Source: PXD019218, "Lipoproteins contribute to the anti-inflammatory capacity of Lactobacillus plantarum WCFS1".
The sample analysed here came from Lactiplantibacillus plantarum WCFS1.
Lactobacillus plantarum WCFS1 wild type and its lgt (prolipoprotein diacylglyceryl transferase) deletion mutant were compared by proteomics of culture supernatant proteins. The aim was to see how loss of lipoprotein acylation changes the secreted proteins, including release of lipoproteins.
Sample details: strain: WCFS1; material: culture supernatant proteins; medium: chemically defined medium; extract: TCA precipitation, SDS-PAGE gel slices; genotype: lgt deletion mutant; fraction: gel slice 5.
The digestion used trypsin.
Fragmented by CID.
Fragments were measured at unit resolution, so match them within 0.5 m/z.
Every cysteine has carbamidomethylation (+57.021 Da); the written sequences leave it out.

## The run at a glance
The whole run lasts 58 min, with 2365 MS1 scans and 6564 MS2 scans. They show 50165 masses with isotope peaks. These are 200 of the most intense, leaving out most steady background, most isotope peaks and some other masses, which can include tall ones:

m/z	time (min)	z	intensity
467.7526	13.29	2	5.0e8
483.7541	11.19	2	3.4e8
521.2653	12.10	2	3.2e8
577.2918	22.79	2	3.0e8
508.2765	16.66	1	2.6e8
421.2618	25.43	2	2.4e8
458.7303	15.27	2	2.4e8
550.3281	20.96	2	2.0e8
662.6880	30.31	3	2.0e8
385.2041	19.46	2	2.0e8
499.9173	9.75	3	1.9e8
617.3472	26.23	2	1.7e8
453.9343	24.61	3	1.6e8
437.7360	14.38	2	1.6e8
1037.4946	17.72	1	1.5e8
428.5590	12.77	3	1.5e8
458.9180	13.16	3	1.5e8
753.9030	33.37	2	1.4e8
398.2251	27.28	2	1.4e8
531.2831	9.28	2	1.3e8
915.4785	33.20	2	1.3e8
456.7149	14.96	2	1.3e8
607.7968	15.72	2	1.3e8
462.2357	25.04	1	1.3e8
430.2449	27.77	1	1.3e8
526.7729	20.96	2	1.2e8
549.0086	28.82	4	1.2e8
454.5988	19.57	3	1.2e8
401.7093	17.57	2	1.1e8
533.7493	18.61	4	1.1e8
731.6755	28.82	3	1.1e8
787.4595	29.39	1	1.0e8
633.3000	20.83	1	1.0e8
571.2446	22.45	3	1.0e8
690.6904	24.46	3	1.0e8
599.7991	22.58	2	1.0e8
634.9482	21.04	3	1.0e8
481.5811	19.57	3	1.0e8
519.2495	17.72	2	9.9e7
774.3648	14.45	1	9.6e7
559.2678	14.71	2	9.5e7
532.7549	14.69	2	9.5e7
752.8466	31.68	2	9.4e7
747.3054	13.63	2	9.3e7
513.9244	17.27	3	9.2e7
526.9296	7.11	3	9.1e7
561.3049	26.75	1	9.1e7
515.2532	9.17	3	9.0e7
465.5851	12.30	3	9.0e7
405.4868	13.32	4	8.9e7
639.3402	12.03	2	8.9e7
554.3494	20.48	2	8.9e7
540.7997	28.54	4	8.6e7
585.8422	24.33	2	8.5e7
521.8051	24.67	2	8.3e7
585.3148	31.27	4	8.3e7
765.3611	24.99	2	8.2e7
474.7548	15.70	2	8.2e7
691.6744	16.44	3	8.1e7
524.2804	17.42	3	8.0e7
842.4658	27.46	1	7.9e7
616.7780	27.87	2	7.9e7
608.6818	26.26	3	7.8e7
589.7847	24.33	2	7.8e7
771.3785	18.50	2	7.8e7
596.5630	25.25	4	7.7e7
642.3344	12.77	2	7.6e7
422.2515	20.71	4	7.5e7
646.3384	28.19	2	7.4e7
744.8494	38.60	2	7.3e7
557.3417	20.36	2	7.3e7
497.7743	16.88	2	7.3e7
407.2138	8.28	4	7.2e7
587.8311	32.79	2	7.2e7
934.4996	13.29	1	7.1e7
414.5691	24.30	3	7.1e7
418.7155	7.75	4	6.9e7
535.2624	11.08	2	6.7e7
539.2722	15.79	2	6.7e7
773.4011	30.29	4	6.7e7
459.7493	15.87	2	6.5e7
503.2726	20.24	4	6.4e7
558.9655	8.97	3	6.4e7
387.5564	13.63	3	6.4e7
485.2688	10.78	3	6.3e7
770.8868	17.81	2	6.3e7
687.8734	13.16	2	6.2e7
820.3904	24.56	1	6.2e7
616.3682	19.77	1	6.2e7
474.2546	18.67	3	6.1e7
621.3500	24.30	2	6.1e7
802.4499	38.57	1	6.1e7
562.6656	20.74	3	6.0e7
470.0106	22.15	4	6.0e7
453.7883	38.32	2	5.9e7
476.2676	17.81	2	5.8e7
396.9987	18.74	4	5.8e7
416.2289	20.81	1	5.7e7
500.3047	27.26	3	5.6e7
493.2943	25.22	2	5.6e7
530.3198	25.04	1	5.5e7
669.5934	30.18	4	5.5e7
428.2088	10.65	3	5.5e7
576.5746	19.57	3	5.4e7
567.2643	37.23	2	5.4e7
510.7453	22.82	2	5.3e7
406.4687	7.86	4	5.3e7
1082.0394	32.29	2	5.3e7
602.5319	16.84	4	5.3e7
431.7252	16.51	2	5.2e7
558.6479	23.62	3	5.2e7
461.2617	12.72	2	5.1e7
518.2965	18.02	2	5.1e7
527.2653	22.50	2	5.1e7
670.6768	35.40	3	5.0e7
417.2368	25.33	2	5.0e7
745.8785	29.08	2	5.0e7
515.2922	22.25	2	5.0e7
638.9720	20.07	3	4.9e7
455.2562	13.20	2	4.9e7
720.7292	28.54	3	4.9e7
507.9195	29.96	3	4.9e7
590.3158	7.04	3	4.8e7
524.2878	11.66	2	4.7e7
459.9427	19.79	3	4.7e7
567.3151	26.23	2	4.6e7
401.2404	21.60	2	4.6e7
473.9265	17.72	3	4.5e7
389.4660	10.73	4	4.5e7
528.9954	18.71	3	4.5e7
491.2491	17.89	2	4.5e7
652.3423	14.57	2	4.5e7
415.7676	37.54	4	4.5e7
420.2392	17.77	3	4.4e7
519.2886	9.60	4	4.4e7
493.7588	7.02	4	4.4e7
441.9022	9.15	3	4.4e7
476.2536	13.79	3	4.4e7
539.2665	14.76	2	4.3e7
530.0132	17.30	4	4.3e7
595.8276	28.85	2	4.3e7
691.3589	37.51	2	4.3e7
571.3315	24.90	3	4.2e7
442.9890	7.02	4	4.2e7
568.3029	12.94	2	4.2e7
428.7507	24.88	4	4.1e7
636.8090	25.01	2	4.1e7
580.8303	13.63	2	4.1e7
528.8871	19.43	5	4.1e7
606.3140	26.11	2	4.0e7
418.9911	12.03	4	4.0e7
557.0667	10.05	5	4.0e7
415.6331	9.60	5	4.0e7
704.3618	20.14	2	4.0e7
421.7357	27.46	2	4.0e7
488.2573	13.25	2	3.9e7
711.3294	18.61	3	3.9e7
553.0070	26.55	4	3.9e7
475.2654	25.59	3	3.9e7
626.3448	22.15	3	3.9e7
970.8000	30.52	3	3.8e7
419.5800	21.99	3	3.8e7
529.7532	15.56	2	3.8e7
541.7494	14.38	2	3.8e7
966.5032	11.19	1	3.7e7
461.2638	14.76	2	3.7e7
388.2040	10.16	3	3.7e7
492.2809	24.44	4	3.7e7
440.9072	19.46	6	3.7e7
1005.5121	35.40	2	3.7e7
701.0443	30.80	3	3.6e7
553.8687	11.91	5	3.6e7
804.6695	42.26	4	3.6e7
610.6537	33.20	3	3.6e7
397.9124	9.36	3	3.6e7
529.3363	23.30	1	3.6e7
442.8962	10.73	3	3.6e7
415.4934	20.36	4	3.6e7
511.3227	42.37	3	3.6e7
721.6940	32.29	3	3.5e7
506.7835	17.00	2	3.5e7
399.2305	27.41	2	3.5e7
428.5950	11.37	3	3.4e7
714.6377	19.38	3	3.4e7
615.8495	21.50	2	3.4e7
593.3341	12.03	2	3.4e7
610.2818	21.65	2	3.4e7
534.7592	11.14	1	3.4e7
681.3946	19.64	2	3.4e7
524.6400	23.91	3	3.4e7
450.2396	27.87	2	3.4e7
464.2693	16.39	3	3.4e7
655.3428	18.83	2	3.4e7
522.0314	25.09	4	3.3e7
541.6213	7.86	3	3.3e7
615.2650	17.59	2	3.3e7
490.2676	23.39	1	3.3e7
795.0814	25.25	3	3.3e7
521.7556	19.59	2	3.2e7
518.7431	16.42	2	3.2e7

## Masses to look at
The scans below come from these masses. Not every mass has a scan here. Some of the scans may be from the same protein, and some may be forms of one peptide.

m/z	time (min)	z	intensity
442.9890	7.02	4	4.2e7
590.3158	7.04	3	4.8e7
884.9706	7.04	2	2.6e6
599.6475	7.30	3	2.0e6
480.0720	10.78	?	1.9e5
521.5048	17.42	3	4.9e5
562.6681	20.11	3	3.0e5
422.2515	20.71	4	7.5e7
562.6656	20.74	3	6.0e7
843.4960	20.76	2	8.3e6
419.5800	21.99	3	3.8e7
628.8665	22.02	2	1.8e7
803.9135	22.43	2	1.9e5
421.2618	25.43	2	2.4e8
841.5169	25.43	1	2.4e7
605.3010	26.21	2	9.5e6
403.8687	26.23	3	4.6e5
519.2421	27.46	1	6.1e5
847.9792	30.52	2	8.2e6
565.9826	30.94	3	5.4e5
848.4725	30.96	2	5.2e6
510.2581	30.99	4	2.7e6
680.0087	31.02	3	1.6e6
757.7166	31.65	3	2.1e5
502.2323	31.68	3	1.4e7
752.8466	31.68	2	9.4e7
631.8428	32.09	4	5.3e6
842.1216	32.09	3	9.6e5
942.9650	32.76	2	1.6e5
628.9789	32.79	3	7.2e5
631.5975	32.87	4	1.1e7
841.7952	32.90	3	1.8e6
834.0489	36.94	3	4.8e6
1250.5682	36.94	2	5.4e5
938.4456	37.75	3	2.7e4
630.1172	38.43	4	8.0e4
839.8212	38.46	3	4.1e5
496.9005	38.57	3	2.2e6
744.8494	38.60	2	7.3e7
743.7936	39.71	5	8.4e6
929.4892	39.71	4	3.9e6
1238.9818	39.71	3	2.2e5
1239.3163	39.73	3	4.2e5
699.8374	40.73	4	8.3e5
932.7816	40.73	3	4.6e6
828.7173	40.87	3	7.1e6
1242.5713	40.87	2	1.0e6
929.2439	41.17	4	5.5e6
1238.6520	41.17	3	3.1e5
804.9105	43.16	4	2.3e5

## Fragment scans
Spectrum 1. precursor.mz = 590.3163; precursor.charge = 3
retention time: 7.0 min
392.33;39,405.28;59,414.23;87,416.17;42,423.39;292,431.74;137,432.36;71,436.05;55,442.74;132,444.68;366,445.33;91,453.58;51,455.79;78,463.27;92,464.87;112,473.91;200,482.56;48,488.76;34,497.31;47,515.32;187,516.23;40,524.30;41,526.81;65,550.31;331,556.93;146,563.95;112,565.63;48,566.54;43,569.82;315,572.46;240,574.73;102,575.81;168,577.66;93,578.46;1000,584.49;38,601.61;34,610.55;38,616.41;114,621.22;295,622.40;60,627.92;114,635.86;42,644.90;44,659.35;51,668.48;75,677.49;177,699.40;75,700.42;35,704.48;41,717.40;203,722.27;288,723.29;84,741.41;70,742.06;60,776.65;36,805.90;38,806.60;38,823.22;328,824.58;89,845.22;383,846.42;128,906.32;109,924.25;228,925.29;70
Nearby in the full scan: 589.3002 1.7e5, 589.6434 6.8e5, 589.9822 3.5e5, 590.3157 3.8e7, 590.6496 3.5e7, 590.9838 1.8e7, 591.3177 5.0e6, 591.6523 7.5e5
Peak identities:
b4 416.17
b8^2 423.39
y5 463.27
b9-H2O^2 464.87
b9^2 473.91
b5 or b10-H2O^2 515.32
b10^2 524.30
y11^2 526.81
y6 550.31
b11^2 574.73
y12^2 577.66
b6 616.41
y7 621.22
y7 13C 622.40
y13^2 627.92
y14^2 677.49
b7 717.40
y8 722.27
y8 13C 723.29
y15^2 741.41
y16^2 805.90
y9 823.22
b8 845.22
y10 924.25
y10 13C 925.29
Peptide: TGEKVTTKTTTASASSAK [99%]

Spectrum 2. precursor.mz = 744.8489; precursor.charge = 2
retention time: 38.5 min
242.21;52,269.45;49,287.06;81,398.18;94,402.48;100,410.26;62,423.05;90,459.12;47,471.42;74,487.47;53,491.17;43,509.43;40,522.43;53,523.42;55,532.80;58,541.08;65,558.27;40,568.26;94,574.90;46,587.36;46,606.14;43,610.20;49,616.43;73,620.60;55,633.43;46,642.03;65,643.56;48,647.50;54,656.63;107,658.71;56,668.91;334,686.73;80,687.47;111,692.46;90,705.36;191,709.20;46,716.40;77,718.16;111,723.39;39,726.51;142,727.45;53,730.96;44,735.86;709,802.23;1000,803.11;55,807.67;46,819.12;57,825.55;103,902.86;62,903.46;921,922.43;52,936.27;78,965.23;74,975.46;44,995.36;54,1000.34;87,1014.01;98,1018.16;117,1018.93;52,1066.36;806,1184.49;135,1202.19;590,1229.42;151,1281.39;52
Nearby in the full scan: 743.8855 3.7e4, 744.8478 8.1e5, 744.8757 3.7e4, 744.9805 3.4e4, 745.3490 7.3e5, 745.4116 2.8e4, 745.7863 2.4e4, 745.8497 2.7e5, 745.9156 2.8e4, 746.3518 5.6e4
Peak identities:
y2 287.06
b4 423.05
a5 558.27
b5-H2O 568.26
y12-H2O^2 692.46
y6 705.36
precursor-H2O^2 735.86
y7 802.23
y7 13C 803.11
y8 903.46
b9-H2O 1000.34
b9 1018.16
y9 1066.36
b11-H2O 1184.49
b11 1202.19
y10 1229.42
Peptide: STAYYTPSFAIHM [99%]

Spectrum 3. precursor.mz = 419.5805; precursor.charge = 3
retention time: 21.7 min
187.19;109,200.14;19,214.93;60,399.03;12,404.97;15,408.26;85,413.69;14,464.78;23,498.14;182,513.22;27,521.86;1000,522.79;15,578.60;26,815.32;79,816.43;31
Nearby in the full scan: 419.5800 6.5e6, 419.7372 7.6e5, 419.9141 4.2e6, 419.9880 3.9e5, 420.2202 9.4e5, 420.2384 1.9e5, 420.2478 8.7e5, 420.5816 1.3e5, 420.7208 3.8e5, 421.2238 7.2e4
Peak identities:
a2 187.19
b2 214.93
y8^2 408.26
y9^2 464.78
y10^2 521.86
y11^2 578.60
y8 815.32
y8 13C 816.43
Peptide: TINIPGVKTGEK [90%]

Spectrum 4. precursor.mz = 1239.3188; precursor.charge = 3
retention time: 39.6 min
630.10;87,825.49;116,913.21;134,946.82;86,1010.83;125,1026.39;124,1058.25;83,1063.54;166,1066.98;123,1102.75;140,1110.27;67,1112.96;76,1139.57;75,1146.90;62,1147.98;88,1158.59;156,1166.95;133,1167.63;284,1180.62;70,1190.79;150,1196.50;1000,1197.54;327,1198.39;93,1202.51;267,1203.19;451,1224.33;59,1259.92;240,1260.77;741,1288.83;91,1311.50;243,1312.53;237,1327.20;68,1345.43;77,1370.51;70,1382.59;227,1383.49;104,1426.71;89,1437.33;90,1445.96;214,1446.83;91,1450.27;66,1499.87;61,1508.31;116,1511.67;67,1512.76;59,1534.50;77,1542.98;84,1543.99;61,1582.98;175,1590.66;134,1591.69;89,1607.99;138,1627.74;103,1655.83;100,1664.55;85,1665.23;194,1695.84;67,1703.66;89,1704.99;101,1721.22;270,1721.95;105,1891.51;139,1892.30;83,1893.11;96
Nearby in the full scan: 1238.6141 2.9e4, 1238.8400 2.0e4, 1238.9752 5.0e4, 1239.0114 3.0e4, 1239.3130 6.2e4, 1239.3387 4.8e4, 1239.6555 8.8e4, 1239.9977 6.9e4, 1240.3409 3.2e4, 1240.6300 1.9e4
Peak identities:
b6 630.10
y8 825.49
b17^2 946.82
y10 1026.39
y21^2 or b10 1063.54
b19^2 1066.98
b20^2 1102.75
y22^2 1112.96
y11 1139.57
b21^2 1166.95
y12 1196.50
y12 13C 1197.54
b22^2 1202.51
b23^2 1259.92
b24^2 1288.83
y13 1311.50
y13 13C 1312.53
y25^2 1327.20
b25^2 1345.43
y14 1382.59
y14 13C 1383.49
y27^2 1426.71
b27^2 1445.96
y15 1511.67
y15 13C 1512.76
y29^2 or b29-NH3^2 1542.98
b14 1590.66
b14 13C 1591.69
b30^2 1607.99
b31^2 1664.55
y17 1695.84
b32^2 1721.22
Peptide: AGDTVWAYAQKYHVSVDKIAEAN[+0.9840]GLSNPNLIIAGK at M+1 [25%]; AGDTVWAYAQKYHVSVDKIAEAN[+0.9840]GLSN[+0.9840]PNLIIAGK [20%]; AGDTVWAYAQ[+0.9840]KYHVSVDKIAEAN[+0.9840]GLSNPNLIIAGK [10%]; other [45%]

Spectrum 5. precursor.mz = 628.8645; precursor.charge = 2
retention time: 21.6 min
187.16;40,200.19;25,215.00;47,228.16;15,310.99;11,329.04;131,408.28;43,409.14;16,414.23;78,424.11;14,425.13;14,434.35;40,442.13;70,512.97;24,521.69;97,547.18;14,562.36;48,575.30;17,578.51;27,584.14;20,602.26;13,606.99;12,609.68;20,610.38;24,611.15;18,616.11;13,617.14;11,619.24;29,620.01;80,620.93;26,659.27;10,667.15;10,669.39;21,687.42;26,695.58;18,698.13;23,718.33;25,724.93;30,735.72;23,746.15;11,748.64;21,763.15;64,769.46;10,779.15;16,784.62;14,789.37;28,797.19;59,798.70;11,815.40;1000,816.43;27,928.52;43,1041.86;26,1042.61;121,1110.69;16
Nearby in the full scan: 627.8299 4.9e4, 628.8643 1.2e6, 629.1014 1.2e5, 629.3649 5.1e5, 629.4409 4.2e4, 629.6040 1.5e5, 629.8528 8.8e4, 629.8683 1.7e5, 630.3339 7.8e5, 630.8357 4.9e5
The same neutral mass as scan 3, at another charge and at about the same time. Shared peaks include scan 3's b2, y8, y8^2 and y10^2.
Peak identities:
a2 187.16
b2 215.00
b3 329.04
y8^2 408.28
a4 414.23
y4 434.35
b4 442.13
y10^2 521.69
y5 562.36
precursor-H2O^2 620.01
y7 718.33
y8 815.40
y8 13C 816.43
y9 928.52
y10 1042.61
Peptide: TINIPGVKTGEK [99%]

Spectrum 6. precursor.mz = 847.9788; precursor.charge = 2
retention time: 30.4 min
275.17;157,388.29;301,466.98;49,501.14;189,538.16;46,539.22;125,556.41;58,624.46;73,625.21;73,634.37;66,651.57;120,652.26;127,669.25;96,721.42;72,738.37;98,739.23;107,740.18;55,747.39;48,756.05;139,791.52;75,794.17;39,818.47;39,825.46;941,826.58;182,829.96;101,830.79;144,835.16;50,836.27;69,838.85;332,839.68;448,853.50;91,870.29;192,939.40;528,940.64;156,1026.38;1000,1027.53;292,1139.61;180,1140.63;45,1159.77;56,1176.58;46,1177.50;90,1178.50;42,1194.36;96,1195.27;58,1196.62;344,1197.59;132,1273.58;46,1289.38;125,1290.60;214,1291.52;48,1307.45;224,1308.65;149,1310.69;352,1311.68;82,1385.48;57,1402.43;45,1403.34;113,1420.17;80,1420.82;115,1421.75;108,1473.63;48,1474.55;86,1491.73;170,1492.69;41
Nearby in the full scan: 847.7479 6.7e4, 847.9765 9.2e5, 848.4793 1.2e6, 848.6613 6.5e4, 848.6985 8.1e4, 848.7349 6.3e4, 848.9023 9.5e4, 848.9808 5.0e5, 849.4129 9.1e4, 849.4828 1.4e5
Peak identities:
y3 275.17
y4 388.29
y5 501.14
b6-H2O 538.16
b6-NH3 539.22
b6 556.41
b7-NH3 652.26
b7 669.25
b8-H2O 738.37
b8-NH3 739.23
b8-NH3 13C 740.18
y15^2 756.05
y16^2 791.52
y8 825.46
y8 13C 826.58
precursor-H2O^2 838.85
b9 870.29
y9 939.40
y10 1026.38
y10 13C 1027.53
y11 1139.61
y11 13C 1140.63
b12-H2O 1176.58
b12-NH3 1177.50
b12 1194.36
b12 13C 1195.27
y12 1196.62
y12 13C 1197.59
b13-NH3 1290.60
b13-NH3 13C 1291.52
b13 1307.45
b13 13C 1308.65
y13 1310.69
y13 13C 1311.68
b14 1420.82
b14 13C 1421.75
b15-H2O 1473.63
b15 1491.73
Peptide: IAEANGLSNPNLIIAGK [99%]

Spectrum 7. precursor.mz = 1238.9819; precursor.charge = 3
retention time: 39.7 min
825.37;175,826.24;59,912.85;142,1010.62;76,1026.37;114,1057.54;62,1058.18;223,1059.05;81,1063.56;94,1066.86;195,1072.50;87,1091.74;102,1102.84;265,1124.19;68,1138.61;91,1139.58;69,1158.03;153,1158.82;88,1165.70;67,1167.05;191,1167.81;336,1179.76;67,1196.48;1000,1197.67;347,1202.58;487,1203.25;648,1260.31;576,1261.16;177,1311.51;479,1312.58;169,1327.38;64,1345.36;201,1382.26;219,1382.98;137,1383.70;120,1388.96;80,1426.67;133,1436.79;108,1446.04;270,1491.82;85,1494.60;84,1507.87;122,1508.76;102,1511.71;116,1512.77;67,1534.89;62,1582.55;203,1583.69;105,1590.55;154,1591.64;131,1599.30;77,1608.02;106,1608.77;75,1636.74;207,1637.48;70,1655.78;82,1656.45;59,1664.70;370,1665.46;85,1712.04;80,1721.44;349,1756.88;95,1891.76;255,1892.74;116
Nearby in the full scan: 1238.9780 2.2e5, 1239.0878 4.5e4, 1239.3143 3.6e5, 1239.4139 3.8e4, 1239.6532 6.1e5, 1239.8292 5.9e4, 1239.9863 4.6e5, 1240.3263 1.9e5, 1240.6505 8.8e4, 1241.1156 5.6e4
Relative to scan 6, the neutral mass is about 2019.98 Da heavier. Shared peaks include scan 6's y8, y10 and y12.
Peak identities:
y8 825.37
y8 13C 826.24
y18^2 912.85
y10 1026.37
b19^2 1066.86
b20^2 1102.84
y31^3 1124.19
b21-H2O^2 or y32^3 1158.03
b21^2 1167.05
y12 1196.48
y12 13C 1197.67
b22^2 1202.58
b23^2 1260.31
y13 1311.51
y13 13C 1312.58
b25^2 1345.36
b26^2 1388.96
y27^2 1426.67
b27^2 1446.04
y15-NH3 or b28^2 1494.60
y28^2 1507.87
y15 1511.71
y15 13C 1512.77
y16 1582.55
y16 13C 1583.69
b14 1590.55
b14 13C 1591.64
b30^2 1608.02
y30^2 1636.74
b31^2 1664.70
b17 1891.76
b17 13C 1892.74
Peptide: AGDTVWAYAQKYHVSVDKIAEAN[+0.9840]GLSNPNLIIAGK [95%]

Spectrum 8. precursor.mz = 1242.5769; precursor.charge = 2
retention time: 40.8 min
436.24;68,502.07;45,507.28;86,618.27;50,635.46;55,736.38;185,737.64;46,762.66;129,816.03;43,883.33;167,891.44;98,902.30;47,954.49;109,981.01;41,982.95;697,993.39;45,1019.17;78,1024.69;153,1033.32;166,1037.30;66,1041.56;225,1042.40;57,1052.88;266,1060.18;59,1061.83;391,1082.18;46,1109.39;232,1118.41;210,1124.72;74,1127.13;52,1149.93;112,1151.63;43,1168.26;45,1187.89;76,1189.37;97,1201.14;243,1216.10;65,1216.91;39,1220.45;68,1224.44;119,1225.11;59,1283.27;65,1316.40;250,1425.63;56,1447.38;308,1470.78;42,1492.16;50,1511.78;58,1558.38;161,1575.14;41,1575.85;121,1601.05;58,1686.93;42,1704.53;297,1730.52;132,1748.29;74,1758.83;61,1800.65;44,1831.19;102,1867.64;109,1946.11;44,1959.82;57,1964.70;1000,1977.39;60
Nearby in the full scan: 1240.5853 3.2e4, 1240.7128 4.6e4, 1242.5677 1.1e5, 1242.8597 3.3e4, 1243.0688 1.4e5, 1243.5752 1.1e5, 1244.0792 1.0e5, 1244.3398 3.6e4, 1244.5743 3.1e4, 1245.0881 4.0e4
Peak identities:
y4 436.24
b5-H2O 502.07
y5 507.28
y6-NH3 618.27
y7 736.38
y8 883.33
b8-H2O 891.44
y9 954.49
y17^2 982.95
b9-H2O 1019.17
y18^2 1033.32
b9 1037.30
y10 1041.56
y10 13C 1042.40
y19-H2O^2 1052.88
y19^2 1061.83
y20-H2O^2 1109.39
y20^2 1118.41
b10 1168.26
y11 1201.14
b11 1283.27
y12 1316.40
b12-H2O 1425.63
y13 1447.38
y14-NH3 1558.38
y15 1704.53
b15-H2O 1730.52
y16 1867.64
b17-H2O 1959.82
y17 1964.70
Peptide: TFIGTPYEQMDCSAFTQAAFAK [99%]

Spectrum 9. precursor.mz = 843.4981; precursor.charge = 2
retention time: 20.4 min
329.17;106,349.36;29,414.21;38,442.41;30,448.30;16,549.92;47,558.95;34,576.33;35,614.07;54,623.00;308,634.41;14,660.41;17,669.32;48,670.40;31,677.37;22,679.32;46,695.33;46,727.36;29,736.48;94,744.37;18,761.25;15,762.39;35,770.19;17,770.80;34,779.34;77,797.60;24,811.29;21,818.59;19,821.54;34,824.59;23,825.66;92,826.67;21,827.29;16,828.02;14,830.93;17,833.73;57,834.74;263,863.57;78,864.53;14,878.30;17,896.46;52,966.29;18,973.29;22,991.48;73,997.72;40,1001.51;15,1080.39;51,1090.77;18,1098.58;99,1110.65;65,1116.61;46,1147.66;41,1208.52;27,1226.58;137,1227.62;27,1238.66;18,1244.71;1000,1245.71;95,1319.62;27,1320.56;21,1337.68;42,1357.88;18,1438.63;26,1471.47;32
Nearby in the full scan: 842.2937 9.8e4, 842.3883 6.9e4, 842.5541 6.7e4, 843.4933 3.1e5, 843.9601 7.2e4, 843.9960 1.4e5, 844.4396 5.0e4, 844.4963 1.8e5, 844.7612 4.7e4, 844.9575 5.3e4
Against scan 3, the neutral mass is about 429.26 Da heavier. Moved by the same mass, divided by the ion's charge: scan 3's y8 to 1244.71 (y12 here), y8^2 to 623.00 (y12^2 here), y10^2 to 736.48 (y14^2 here).
Peak identities:
b3 329.17
y3 349.36
a4 414.21
b4 442.41
y4 448.30
y5 576.33
y12^2 623.00
b7-H2O 677.37
b7 695.33
y14^2 736.48
y7 762.39
precursor-H2O^2 834.74
y8 863.57
y8 13C 864.53
a9 896.46
y9 991.48
b11 1110.65
y11 1147.66
y12-H2O 1226.58
b12 1238.66
y12 1244.71
y12 13C 1245.71
b13-H2O 1319.62
b13-H2O 13C 1320.56
b13 1337.68
b14 1438.63
Peptide: TINIPGVKTGEKVTTK [99%]

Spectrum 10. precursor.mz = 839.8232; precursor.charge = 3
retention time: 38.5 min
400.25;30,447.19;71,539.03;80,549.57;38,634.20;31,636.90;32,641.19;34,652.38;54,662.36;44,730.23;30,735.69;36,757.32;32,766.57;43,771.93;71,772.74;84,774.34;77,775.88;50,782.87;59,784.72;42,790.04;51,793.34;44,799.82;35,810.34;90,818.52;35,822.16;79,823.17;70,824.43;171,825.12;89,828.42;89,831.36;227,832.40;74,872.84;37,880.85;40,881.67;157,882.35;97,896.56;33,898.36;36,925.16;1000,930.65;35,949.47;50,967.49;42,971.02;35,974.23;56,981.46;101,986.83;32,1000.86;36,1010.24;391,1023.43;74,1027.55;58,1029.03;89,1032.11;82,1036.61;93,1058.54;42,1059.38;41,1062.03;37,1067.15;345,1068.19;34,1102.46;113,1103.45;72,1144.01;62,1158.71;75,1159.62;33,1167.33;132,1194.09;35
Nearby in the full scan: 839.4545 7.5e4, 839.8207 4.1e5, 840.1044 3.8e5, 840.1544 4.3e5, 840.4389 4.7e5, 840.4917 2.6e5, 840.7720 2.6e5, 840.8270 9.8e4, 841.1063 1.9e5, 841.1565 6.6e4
Peak identities:
y4 400.25
b7-NH3 652.38
y16^2 or y8-NH3 824.43
y17^2 881.67
y18^2 925.16
b10-H2O 949.47
b10 967.49
y19^2 981.46
y20^2 1010.24
y21^2 1067.15
y22^2 1102.46
y23^2 1167.33
Peptide: IAEANGLSNPNLIIAGKTINIPGVK [99%]

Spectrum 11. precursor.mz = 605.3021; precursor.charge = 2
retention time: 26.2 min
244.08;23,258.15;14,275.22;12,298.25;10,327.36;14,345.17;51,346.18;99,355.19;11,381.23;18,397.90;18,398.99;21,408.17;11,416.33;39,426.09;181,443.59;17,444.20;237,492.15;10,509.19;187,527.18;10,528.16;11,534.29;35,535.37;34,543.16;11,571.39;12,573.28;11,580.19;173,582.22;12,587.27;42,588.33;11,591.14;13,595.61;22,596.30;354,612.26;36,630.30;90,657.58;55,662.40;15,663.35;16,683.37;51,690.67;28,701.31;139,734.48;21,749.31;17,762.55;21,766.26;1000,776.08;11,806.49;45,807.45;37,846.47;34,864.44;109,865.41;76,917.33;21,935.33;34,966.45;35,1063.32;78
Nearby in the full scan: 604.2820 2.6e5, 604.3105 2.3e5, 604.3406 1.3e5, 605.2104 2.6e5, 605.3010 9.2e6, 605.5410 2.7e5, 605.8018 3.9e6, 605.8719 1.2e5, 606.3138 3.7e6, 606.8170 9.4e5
Peak identities:
b3 244.08
b4 345.17
y3 346.18
b5-H2O 426.09
b5 444.20
y4 509.19
y5 580.19
precursor-H2O^2 596.30
b6-H2O 612.26
b6 630.30
b7-H2O 683.37
b7 701.31
y6 766.26
b8-H2O 846.47
b8 864.44
b9-H2O 917.33
b9 935.33
y8 966.45
Peptide: AGDTVWAYAQK [99%]

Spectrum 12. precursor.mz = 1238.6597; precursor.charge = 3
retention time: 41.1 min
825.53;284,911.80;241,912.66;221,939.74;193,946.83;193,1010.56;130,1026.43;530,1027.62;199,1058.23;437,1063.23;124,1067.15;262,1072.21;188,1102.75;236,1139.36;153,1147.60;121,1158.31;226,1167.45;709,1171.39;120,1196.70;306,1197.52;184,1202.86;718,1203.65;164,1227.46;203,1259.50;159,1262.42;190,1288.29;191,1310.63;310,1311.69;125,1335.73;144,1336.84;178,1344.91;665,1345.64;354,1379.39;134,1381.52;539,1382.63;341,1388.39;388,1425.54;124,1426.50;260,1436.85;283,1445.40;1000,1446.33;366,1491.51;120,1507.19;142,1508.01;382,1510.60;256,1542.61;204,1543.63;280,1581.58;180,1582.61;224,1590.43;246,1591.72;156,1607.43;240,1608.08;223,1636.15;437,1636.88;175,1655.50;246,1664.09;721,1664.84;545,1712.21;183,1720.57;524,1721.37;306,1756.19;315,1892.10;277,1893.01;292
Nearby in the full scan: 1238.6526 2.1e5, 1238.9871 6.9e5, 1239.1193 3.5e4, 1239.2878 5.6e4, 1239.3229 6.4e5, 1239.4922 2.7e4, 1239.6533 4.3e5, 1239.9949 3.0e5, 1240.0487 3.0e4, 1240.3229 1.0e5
Compared with scan 7, this peptide measures about 0.97 Da lighter. Recurring here: scan 7's b19^2, b20^2, b21^2, b22^2, b25^2, y8, y10 and y12.
Peak identities:
y8 825.53
y18^2 911.80
y9 939.74
b17^2 946.83
y10 1026.43
y10 13C 1027.62
b19-H2O^2 1058.23
b19^2 1067.15
b20^2 1102.75
b21^2 1167.45
y12 1196.70
y12 13C 1197.52
b22^2 1202.86
b23^2 1259.50
y24^2 1262.42
b24^2 1288.29
y13 1310.63
y13 13C 1311.69
b25-H2O^2 1335.73
b25^2 1344.91
b26-H2O^2 1379.39
y14 1381.52
y14 13C 1382.63
b26^2 1388.39
y27^2 1425.54
b27^2 1445.40
b13 1491.51
y28^2 1507.19
y15 1510.60
y16 1581.58
b30^2 1607.43
y30^2 1636.15
b31^2 1664.09
b32^2 1720.57
b33^2 1756.19
Peptide: AGDTVWAYAQKYHVSVDKIAEANGLSNPNLIIAGK [99%]

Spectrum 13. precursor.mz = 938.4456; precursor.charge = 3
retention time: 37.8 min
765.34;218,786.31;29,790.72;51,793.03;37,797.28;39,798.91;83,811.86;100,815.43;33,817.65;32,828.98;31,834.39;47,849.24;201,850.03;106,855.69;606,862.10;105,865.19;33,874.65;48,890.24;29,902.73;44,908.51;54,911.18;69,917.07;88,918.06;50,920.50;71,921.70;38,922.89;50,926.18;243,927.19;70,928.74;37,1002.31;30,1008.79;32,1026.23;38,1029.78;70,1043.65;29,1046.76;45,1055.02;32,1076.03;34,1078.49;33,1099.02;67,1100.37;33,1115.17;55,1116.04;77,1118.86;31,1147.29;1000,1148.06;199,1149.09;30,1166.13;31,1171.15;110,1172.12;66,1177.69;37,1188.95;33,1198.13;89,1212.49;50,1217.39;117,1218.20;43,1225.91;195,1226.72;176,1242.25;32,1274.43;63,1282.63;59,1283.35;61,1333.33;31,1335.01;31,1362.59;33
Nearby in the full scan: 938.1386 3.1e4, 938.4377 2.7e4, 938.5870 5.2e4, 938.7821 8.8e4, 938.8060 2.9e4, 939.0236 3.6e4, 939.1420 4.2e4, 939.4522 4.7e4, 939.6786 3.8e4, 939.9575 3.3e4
Peak identities:
y23^3 855.69
y20^2 1147.29
y21^2 1198.13
Peptide: TFIGTPYEQM[+15.9949]DCSAFTQ[+0.9840]AAFAKVGR [25%]; TFIGTPYEQM[+15.9949]DCSAFTQAAFAKVGR at M+1 [10%]; TFIGTPYEQ[+0.9840]M[+15.9949]DCSAFTQAAFAKVGR [5%]; other [60%]

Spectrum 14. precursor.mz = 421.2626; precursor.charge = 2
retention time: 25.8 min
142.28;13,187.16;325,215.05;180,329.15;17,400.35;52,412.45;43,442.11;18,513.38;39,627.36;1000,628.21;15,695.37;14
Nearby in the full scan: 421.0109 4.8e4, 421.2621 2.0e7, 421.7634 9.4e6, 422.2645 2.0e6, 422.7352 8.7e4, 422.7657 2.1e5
Compared with scan 5, the neutral mass is about 415.20 Da lighter. Shared peaks include that scan's b2 and b3. Shifted by that mass: that scan's y8 to 400.35 (y4 here), y9 to 513.38 (y5 here), y10 to 627.36 (y6 here).
Peak identities:
a2 187.16
b2 215.05
b3 329.15
y4 400.35
precursor-H2O^2 412.45
y5 513.38
y6 627.36
y6 13C 628.21
b7 695.37
Peptide: TINIPGVK [99%]

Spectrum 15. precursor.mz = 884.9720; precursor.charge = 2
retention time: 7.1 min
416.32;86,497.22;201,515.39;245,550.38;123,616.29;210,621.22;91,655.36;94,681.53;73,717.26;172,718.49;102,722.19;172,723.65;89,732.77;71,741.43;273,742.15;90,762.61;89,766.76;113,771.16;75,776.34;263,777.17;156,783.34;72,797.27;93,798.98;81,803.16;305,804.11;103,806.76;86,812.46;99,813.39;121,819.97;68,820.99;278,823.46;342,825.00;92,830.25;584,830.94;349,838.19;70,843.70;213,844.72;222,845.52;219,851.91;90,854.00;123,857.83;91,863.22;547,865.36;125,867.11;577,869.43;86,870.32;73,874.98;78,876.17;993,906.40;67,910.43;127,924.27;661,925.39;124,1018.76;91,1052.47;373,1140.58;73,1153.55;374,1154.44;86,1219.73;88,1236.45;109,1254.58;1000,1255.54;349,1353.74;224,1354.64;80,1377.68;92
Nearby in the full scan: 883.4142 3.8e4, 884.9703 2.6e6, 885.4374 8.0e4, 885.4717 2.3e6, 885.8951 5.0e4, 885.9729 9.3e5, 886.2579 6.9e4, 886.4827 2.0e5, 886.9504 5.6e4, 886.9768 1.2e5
Same neutral mass as scan 1, at another charge and at about the same time. The peaks in common include scan 1's b6, b7, y6, y7, y8, y9, y10 and y15^2.
Peak identities:
b4 416.32
b5-H2O 497.22
b5 515.39
y6 550.38
b6 616.29
y7 621.22
b7 717.26
y8 722.19
y15^2 741.43
y9 823.46
precursor-H2O^2 876.17
y10-H2O 906.40
y10 924.27
y10 13C 925.39
y11 1052.47
y12 1153.55
y12 13C 1154.44
b12 1219.73
y13 1254.58
y13 13C 1255.54
y14 1353.74
y14 13C 1354.64
b14 1377.68
Peptide: TGEKVTTKTTTASASSAK [99%]

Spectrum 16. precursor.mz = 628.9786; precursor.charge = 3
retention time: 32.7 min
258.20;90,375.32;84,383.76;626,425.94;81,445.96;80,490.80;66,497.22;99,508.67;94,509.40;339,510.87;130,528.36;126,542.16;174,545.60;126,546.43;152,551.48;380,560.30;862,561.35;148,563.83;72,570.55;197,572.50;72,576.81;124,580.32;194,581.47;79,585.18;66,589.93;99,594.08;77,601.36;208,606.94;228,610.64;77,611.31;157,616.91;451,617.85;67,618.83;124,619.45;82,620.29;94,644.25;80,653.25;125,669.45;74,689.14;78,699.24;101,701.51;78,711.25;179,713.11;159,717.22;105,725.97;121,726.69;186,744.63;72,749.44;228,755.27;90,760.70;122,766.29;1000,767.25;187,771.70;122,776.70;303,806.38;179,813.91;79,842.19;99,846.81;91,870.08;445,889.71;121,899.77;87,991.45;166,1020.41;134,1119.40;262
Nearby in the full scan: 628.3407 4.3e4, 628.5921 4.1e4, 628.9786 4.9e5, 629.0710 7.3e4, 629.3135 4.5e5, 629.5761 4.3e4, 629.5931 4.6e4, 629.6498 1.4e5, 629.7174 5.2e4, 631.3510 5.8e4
Relative to scan 11, this peptide measures about 675.32 Da heavier. The peaks in common include scan 11's y4, y5 and y6. Moved by the same mass: scan 11's b4 to 1020.41 (b10 here), b5 to 1119.40 (b11 here).
Peak identities:
y2-NH3 258.20
y6^2 383.76
y4 509.40
b10^2 510.87
b11-H2O^2 551.48
b11^2 560.30
y5 580.32
y5 13C 581.47
b12^2 653.25
y12^2 669.45
b13^2 689.14
y13^2 725.97
y6 766.29
y6 13C 767.25
y14^2 776.70
b15^2 806.38
y15^2 842.19
b16^2 870.08
b10 1020.41
b11 1119.40
Peptide: DSMTIKAGDTVWAYAQK [99%]

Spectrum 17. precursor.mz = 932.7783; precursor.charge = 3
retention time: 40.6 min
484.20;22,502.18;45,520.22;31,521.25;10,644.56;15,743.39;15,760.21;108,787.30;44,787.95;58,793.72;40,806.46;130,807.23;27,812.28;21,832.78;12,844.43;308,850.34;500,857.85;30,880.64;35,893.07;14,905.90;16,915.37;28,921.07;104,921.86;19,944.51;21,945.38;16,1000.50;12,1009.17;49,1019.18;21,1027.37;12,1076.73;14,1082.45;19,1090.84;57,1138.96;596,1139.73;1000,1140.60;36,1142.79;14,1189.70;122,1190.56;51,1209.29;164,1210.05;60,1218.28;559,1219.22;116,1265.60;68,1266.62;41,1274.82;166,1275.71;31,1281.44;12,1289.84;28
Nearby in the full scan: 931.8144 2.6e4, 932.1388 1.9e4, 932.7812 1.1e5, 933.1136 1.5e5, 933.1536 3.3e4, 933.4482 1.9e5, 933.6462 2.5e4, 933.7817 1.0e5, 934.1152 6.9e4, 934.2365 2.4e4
Compared with scan 8, the neutral mass is about 312.17 Da heavier. Moved by the same mass, divided by the ion's charge: that scan's y17^2 to 1138.96 (y20^2 here), y18^2 to 1189.70 (y21^2 here), y19^2 to 1218.28 (y22^2 here), y20^2 to 1274.82 (y23^2 here).
Peak identities:
b5-H2O 502.18
b5 520.22
b5 13C 521.25
y23^3 850.34
y16^2 880.64
y17^2 944.51
y18^2 1009.17
y19^2 1090.84
y20^2 1138.96
y21^2 1189.70
y22-H2O^2 1209.29
y22^2 1218.28
y23^2 1274.82
Peptide: TFIGTPYEQMDCSAFTQAAFAKVGR [90%]

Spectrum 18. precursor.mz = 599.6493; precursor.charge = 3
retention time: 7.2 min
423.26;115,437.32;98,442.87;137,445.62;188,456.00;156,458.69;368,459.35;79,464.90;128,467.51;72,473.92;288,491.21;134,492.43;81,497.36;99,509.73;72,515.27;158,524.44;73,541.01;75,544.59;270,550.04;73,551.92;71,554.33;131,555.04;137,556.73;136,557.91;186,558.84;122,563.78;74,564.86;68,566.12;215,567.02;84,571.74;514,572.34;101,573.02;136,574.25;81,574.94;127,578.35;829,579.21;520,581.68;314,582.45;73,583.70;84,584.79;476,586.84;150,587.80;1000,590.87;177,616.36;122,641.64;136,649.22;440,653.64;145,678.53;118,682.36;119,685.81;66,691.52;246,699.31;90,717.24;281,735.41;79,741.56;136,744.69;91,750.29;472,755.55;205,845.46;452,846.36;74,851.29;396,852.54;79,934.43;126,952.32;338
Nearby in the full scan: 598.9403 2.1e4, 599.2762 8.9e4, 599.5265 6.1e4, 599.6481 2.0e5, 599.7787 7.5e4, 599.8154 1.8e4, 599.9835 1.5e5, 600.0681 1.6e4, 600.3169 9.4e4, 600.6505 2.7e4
Peak identities:
b8^2 423.26
b9^2 473.92
y5 491.21
b5 515.27
b10^2 524.44
b11^2 574.94
y6 578.35
b6 616.36
y7 649.22
y14^2 691.52
b7-H2O 699.31
b7 717.24
y8 750.29
y15^2 755.55
b8 845.46
b8 13C 846.36
y9 851.29
y10 952.32
Peptide: TGEKVTTKTTTASAS[+27.9949]SAK [45%]; TGEKVTTKTTTASASS[+27.9949]AK [40%]; other [15%]

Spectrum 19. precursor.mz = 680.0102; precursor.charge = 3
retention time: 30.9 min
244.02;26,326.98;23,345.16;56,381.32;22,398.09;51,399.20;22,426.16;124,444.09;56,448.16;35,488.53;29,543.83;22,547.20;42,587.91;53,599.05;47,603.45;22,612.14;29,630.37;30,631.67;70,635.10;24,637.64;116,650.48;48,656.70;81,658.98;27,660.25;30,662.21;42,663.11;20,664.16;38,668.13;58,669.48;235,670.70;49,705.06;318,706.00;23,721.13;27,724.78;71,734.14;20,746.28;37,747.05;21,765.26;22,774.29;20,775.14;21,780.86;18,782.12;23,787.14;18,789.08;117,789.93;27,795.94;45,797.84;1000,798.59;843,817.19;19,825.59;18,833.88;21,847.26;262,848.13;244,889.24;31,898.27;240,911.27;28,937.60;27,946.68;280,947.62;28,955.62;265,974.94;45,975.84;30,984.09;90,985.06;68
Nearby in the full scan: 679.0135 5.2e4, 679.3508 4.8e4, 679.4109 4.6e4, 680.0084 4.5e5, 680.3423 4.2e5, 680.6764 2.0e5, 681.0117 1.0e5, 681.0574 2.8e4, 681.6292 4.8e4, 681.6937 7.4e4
Peak identities:
b4 345.16
b5-H2O 426.16
b5 444.09
y4 448.16
y5 547.20
b6-H2O 612.14
y16^3 637.64
y17^3 656.70
y11^2 669.48
y12^2 705.06
b13^2 746.28
y13-H2O^2 789.08
b14^2 795.94
y13^2 797.84
y7 or y14^2 847.26
y15^2 898.27
b17^2 or y16-H2O^2 946.68
y16^2 955.62
y17^2 984.09
Peptide: AGDTVWAYAQKYHVSVDK [99%]

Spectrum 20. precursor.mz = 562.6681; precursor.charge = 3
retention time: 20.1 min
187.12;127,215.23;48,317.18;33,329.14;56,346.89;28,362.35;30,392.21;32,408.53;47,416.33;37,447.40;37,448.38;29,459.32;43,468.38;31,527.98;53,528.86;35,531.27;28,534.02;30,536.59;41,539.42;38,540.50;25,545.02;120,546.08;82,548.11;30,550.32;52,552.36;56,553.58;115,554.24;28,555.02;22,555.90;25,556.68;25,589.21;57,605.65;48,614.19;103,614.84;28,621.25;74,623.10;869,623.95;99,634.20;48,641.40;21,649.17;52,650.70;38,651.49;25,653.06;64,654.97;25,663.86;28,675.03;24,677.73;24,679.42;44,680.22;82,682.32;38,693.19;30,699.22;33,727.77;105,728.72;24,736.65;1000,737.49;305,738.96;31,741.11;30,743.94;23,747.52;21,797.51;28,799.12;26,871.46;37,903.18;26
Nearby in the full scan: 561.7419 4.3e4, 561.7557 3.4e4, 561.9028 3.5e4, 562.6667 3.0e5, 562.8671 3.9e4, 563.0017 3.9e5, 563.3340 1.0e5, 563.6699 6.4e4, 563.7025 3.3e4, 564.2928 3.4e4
The same neutral mass as scan 9, in a different charge state and at about the same time. Shared peaks include scan 9's b3, y12^2 and y14^2.
Peak identities:
a2 187.12
b2 215.23
b3 329.14
b5 539.42
y12-H2O^2 or y12-NH3^2 614.19
y12^2 623.10
y13^2 679.42
y14-H2O^2 or y14-NH3^2 727.77
y14^2 736.65
Peptide: TINIPGVKTGEKVTTK [90%]

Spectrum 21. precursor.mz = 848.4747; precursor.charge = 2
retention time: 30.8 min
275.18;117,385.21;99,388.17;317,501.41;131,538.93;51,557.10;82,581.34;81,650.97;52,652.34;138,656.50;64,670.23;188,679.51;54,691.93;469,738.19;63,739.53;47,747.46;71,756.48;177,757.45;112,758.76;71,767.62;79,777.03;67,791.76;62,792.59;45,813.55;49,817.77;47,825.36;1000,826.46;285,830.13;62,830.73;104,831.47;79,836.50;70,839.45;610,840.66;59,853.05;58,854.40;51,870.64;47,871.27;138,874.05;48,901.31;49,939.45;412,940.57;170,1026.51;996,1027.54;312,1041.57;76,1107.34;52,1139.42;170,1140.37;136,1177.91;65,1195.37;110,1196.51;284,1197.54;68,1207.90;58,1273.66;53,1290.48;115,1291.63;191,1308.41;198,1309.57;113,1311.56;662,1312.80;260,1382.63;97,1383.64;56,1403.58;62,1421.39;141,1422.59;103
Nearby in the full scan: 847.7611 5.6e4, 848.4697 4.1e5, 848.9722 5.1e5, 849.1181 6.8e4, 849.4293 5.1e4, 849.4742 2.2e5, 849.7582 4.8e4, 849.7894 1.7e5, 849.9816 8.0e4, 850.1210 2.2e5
Compared with scan 6, the neutral mass is about 0.99 Da heavier. Shared peaks include scan 6's y5, y8, y9, y10, y11, y12, y15^2 and y16^2.
Peak identities:
y3 275.18
b4 385.21
y4 388.17
y5 501.41
b6 557.10
b7-H2O 652.34
b7 670.23
y14^2 691.93
y15^2 756.48
y16^2 791.76
y8 825.36
y8 13C 826.46
precursor-H2O^2 839.45
b9-NH3 854.40
b9 871.27
y9 939.45
y9 13C 940.57
y10 1026.51
y10 13C 1027.54
y11 1139.42
y11 13C 1140.37
b12 1195.37
y12 1196.51
y12 13C 1197.54
b13-H2O 1290.48
b13 1308.41
b13 13C 1309.57
y13 1311.56
y14 1382.63
y14 13C 1383.64
b14-H2O 1403.58
Peptide: IAEAN[+0.9840]GLSNPNLIIAGK [98%]

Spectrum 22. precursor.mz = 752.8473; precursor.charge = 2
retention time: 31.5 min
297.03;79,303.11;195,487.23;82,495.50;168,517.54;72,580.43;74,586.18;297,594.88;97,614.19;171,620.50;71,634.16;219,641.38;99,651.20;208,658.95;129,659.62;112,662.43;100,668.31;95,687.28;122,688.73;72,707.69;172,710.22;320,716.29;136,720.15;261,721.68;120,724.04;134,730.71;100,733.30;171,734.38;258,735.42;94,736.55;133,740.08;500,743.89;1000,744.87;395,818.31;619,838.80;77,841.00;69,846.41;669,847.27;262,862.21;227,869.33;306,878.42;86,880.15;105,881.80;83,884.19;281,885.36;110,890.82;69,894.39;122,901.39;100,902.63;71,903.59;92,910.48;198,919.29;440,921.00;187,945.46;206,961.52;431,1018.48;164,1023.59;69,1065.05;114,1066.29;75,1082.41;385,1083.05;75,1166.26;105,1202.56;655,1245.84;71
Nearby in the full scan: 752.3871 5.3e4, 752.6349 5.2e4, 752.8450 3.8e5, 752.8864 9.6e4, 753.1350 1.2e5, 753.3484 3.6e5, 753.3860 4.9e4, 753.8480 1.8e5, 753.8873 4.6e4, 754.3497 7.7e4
Compared with scan 2, this peptide measures about 16.00 Da heavier. Shared peaks include scan 2's b9 and b11. Shifted by that mass: scan 2's y2 to 303.11, y7 to 818.31, y8 to 919.29, y9 to 1082.41.
Peak identities:
y2 303.11
y4 487.23
b5 586.18
y5 634.16
y11^2 658.95
b6 687.28
precursor-H2O^2 743.89
y7 818.31
y8-H2O 901.39
y8 919.29
b9 1018.48
y9 1082.41
b11 1202.56
Peptide: STAYYTPSFAIHM[+15.9949] [98%]

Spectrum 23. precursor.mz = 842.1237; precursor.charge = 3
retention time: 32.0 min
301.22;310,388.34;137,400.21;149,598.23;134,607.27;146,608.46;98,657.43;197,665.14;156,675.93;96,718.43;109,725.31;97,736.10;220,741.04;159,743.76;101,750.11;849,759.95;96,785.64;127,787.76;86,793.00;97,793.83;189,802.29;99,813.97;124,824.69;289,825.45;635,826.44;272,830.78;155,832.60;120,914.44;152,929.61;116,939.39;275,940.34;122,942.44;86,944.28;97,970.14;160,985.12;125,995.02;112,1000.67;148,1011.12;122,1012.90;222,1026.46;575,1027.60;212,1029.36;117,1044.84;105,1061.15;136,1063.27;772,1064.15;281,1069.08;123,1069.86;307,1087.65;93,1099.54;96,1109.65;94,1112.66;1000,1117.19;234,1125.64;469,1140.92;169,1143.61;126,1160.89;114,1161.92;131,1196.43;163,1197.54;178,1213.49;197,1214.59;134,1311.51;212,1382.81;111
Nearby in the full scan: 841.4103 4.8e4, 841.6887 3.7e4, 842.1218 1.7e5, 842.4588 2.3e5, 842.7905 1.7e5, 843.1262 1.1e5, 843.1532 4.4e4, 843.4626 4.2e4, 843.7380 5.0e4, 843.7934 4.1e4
Compared with scan 21, this peptide measures about 828.41 Da heavier. Shared peaks include that scan's y4, y8, y9, y10, y13 and y14. Shifted by that mass: scan 21's b4 to 1213.49 (b11 here).
Peak identities:
b2 301.22
y4 388.34
b3 400.21
b11^2 607.27
b12^2 665.14
b14^2 750.11
y8 825.45
y8 13C 826.44
a8 914.44
y9 939.39
y9 13C 940.34
b8 942.44
y19^2 970.14
b19^2 1012.90
y10 1026.46
y10 13C 1027.60
y21^2 1063.27
b20^2 1069.08
y22^2 1112.66
b21^2 1125.64
b22^2 1160.89
y12 or b11-NH3 1196.43
b11 1213.49
b11 13C 1214.59
y13 1311.51
y14 1382.81
Peptide: YHVSVDKIAEAN[+0.9840]GLSNPNLIIAGK [90%]

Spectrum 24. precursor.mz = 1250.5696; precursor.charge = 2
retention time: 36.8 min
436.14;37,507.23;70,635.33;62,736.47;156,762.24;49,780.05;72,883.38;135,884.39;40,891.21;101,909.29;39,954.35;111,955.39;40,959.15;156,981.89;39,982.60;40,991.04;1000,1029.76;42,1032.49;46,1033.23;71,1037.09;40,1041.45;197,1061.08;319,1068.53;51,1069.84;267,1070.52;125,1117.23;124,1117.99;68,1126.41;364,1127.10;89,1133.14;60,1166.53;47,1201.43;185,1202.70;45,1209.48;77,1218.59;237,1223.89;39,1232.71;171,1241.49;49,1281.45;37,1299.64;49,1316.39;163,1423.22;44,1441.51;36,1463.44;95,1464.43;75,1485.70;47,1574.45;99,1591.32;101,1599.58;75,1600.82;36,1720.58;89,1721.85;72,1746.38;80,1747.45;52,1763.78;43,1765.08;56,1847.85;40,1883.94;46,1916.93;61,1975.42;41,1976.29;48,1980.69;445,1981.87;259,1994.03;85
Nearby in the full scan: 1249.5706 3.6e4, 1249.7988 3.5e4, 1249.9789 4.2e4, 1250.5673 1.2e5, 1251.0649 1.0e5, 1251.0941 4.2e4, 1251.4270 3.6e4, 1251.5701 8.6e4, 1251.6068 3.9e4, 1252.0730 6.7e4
Compared with scan 8, this peptide measures about 15.99 Da heavier. Recurring here: scan 8's y4, y5, y8, y9, y10, y11 and y12. Moved by the same mass, divided by the ion's charge: scan 8's y13 to 1463.44, y15 to 1720.58, y17 to 1980.69, y17^2 to 991.04, y19^2 to 1069.84.
Peak identities:
y4 436.14
y5 507.23
y6 635.33
b7-H2O 762.24
y8 883.38
y8 13C 884.39
b8-H2O 891.21
b8 909.29
y9 954.35
y9 13C 955.39
y17-H2O^2 981.89
y17^2 991.04
y10 1041.45
y19-H2O^2 1061.08
y19^2 1069.84
y20^2 1126.41
b10-H2O 1166.53
y11 1201.43
precursor-H2O^2 1241.49
b11-H2O 1281.45
y12 1316.39
b12-H2O 1441.51
y13 1463.44
y13 13C 1464.43
y14-NH3 1574.45
b14-H2O 1599.58
y15 1720.58
y17 1980.69
y17 13C 1981.87
Peptide: TFIGTPYEQM[+15.9949]DCSAFTQAAFAK [99%]

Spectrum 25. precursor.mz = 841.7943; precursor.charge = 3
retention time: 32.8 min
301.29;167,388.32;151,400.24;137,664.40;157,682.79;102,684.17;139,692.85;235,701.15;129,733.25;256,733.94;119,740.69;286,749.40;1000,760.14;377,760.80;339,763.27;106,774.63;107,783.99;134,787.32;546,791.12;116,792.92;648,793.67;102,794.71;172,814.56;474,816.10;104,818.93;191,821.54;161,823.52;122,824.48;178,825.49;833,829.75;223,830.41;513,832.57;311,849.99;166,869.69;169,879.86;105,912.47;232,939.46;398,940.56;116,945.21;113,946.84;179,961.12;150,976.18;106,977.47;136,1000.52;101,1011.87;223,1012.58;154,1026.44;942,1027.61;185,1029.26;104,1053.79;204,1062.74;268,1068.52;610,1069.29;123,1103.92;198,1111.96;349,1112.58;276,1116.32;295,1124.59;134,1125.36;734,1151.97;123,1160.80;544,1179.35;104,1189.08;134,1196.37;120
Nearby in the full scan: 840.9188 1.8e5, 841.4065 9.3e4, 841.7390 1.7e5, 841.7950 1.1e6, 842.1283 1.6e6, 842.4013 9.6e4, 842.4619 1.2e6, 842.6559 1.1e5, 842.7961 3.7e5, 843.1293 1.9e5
Against scan 23, this peptide measures about 0.99 Da lighter. Recurring here: that scan's b3, b21^2, b22^2, y4, y8, y9 and y10.
Peak identities:
y4 388.32
b3 400.24
b12^2 664.40
b13^2 692.85
b6 701.15
b14^2 749.40
b15-H2O^2 783.99
b15^2 792.92
y8 825.49
b16^2 849.99
y18^2 912.47
y9 939.46
y9 13C 940.56
b19^2 1011.87
y10 1026.44
y10 13C 1027.61
y21^2 1062.74
b20^2 1068.52
y22^2 1111.96
b10-H2O 1124.59
b21^2 1125.36
b22^2 1160.80
b23^2 1189.08
Peptide: YHVSVDKIAEANGLSNPNLIIAGK [99%]

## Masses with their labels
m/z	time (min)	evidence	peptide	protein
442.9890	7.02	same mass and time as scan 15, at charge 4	TGEKVTTKTTTASASSAK	Extracellular protein,gamma-D-glutamate-meso-diaminopimelate muropeptidase (F9UUA0)
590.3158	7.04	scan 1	TGEKVTTKTTTASASSAK	Extracellular protein,gamma-D-glutamate-meso-diaminopimelate muropeptidase (F9UUA0)
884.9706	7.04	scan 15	TGEKVTTKTTTASASSAK	Extracellular protein,gamma-D-glutamate-meso-diaminopimelate muropeptidase (F9UUA0)
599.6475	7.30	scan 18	TGEKVTTKTTTASAS[+27.9949]SAK (site uncertain)	Extracellular protein,gamma-D-glutamate-meso-diaminopimelate muropeptidase (F9UUA0)
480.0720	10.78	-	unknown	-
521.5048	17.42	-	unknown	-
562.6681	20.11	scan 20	TINIPGVKTGEKVTTK	Extracellular protein,gamma-D-glutamate-meso-diaminopimelate muropeptidase (F9UUA0)
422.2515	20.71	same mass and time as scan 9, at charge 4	TINIPGVKTGEKVTTK	Extracellular protein,gamma-D-glutamate-meso-diaminopimelate muropeptidase (F9UUA0)
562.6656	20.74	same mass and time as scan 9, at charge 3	TINIPGVKTGEKVTTK	Extracellular protein,gamma-D-glutamate-meso-diaminopimelate muropeptidase (F9UUA0)
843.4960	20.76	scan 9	TINIPGVKTGEKVTTK	Extracellular protein,gamma-D-glutamate-meso-diaminopimelate muropeptidase (F9UUA0)
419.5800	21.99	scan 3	TINIPGVKTGEK	Extracellular protein,gamma-D-glutamate-meso-diaminopimelate muropeptidase (F9UUA0)
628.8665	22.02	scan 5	TINIPGVKTGEK	Extracellular protein,gamma-D-glutamate-meso-diaminopimelate muropeptidase (F9UUA0)
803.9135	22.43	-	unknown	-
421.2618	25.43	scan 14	TINIPGVK	Extracellular protein,gamma-D-glutamate-meso-diaminopimelate muropeptidase (F9UUA0)
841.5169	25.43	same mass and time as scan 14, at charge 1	TINIPGVK	Extracellular protein,gamma-D-glutamate-meso-diaminopimelate muropeptidase (F9UUA0)
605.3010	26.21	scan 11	AGDTVWAYAQK	Extracellular protein,gamma-D-glutamate-meso-diaminopimelate muropeptidase (F9UUA0)
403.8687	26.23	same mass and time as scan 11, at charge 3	AGDTVWAYAQK	Extracellular protein,gamma-D-glutamate-meso-diaminopimelate muropeptidase (F9UUA0)
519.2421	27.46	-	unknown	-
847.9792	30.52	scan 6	IAEANGLSNPNLIIAGK	Extracellular protein,gamma-D-glutamate-meso-diaminopimelate muropeptidase (F9UUA0)
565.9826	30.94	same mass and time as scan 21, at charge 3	IAEAN[+0.9840]GLSNPNLIIAGK	Extracellular protein,gamma-D-glutamate-meso-diaminopimelate muropeptidase (F9UUA0)
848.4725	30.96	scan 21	IAEAN[+0.9840]GLSNPNLIIAGK	Extracellular protein,gamma-D-glutamate-meso-diaminopimelate muropeptidase (F9UUA0)
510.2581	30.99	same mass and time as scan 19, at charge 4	AGDTVWAYAQKYHVSVDK	Extracellular protein,gamma-D-glutamate-meso-diaminopimelate muropeptidase (F9UUA0)
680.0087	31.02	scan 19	AGDTVWAYAQKYHVSVDK	Extracellular protein,gamma-D-glutamate-meso-diaminopimelate muropeptidase (F9UUA0)
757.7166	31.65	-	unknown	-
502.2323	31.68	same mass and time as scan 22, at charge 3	STAYYTPSFAIHM[+15.9949]	Extracellular protein,gamma-D-glutamate-meso-diaminopimelate muropeptidase (F9UUA0)
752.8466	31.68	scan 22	STAYYTPSFAIHM[+15.9949]	Extracellular protein,gamma-D-glutamate-meso-diaminopimelate muropeptidase (F9UUA0)
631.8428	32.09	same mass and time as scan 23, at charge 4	YHVSVDKIAEAN[+0.9840]GLSNPNLIIAGK	Extracellular protein,gamma-D-glutamate-meso-diaminopimelate muropeptidase (F9UUA0)
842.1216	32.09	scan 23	YHVSVDKIAEAN[+0.9840]GLSNPNLIIAGK	Extracellular protein,gamma-D-glutamate-meso-diaminopimelate muropeptidase (F9UUA0)
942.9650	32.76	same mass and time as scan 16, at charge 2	DSMTIKAGDTVWAYAQK	Extracellular protein,gamma-D-glutamate-meso-diaminopimelate muropeptidase (F9UUA0)
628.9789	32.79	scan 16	DSMTIKAGDTVWAYAQK	Extracellular protein,gamma-D-glutamate-meso-diaminopimelate muropeptidase (F9UUA0)
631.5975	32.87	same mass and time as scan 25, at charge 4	YHVSVDKIAEANGLSNPNLIIAGK	Extracellular protein,gamma-D-glutamate-meso-diaminopimelate muropeptidase (F9UUA0)
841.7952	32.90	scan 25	YHVSVDKIAEANGLSNPNLIIAGK	Extracellular protein,gamma-D-glutamate-meso-diaminopimelate muropeptidase (F9UUA0)
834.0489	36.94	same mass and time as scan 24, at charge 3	TFIGTPYEQM[+15.9949]DCSAFTQAAFAK	Extracellular protein,gamma-D-glutamate-meso-diaminopimelate muropeptidase (F9UUA0)
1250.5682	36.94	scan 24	TFIGTPYEQM[+15.9949]DCSAFTQAAFAK	Extracellular protein,gamma-D-glutamate-meso-diaminopimelate muropeptidase (F9UUA0)
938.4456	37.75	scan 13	TFIGTPYEQM[+15.9949]DCSAFTQ[+0.9840]AAFAKVGR (only a guess)	Extracellular protein,gamma-D-glutamate-meso-diaminopimelate muropeptidase (F9UUA0), if the peptide is right
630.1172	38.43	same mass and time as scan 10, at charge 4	IAEANGLSNPNLIIAGKTINIPGVK	Extracellular protein,gamma-D-glutamate-meso-diaminopimelate muropeptidase (F9UUA0)
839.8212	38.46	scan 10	IAEANGLSNPNLIIAGKTINIPGVK	Extracellular protein,gamma-D-glutamate-meso-diaminopimelate muropeptidase (F9UUA0)
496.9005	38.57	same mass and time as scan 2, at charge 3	STAYYTPSFAIHM	Extracellular protein,gamma-D-glutamate-meso-diaminopimelate muropeptidase (F9UUA0)
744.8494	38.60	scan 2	STAYYTPSFAIHM	Extracellular protein,gamma-D-glutamate-meso-diaminopimelate muropeptidase (F9UUA0)
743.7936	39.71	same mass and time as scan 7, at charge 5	AGDTVWAYAQKYHVSVDKIAEAN[+0.9840]GLSNPNLIIAGK	Extracellular protein,gamma-D-glutamate-meso-diaminopimelate muropeptidase (F9UUA0)
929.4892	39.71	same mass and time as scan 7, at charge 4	AGDTVWAYAQKYHVSVDKIAEAN[+0.9840]GLSNPNLIIAGK	Extracellular protein,gamma-D-glutamate-meso-diaminopimelate muropeptidase (F9UUA0)
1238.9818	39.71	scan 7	AGDTVWAYAQKYHVSVDKIAEAN[+0.9840]GLSNPNLIIAGK	Extracellular protein,gamma-D-glutamate-meso-diaminopimelate muropeptidase (F9UUA0)
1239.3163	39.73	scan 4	AGDTVWAYAQKYHVSVDKIAEAN[+0.9840]GLSNPNLIIAGK at M+1 (only a guess)	Extracellular protein,gamma-D-glutamate-meso-diaminopimelate muropeptidase (F9UUA0), if the peptide is right
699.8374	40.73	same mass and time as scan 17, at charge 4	TFIGTPYEQMDCSAFTQAAFAKVGR	Extracellular protein,gamma-D-glutamate-meso-diaminopimelate muropeptidase (F9UUA0)
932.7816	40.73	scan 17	TFIGTPYEQMDCSAFTQAAFAKVGR	Extracellular protein,gamma-D-glutamate-meso-diaminopimelate muropeptidase (F9UUA0)
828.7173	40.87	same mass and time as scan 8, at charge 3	TFIGTPYEQMDCSAFTQAAFAK	Extracellular protein,gamma-D-glutamate-meso-diaminopimelate muropeptidase (F9UUA0)
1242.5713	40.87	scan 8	TFIGTPYEQMDCSAFTQAAFAK	Extracellular protein,gamma-D-glutamate-meso-diaminopimelate muropeptidase (F9UUA0)
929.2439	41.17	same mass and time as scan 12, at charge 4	AGDTVWAYAQKYHVSVDKIAEANGLSNPNLIIAGK	Extracellular protein,gamma-D-glutamate-meso-diaminopimelate muropeptidase (F9UUA0)
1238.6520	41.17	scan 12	AGDTVWAYAQKYHVSVDKIAEANGLSNPNLIIAGK	Extracellular protein,gamma-D-glutamate-meso-diaminopimelate muropeptidase (F9UUA0)
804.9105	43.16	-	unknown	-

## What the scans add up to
- Scans 1, 2, 3, 5, 6, 7, 8, 9, 10, 11, 12, 14, 15, 16, 17, 18, 19, 20, 21, 22, 23, 24 and 25: 14 peptides of Extracellular protein,gamma-D-glutamate-meso-diaminopimelate muropeptidase (lp_3421, F9UUA0). These scans cover residues 44-110, 273-297 and 358-370 of its 370 residues. Scans 4 and 13 may belong here too.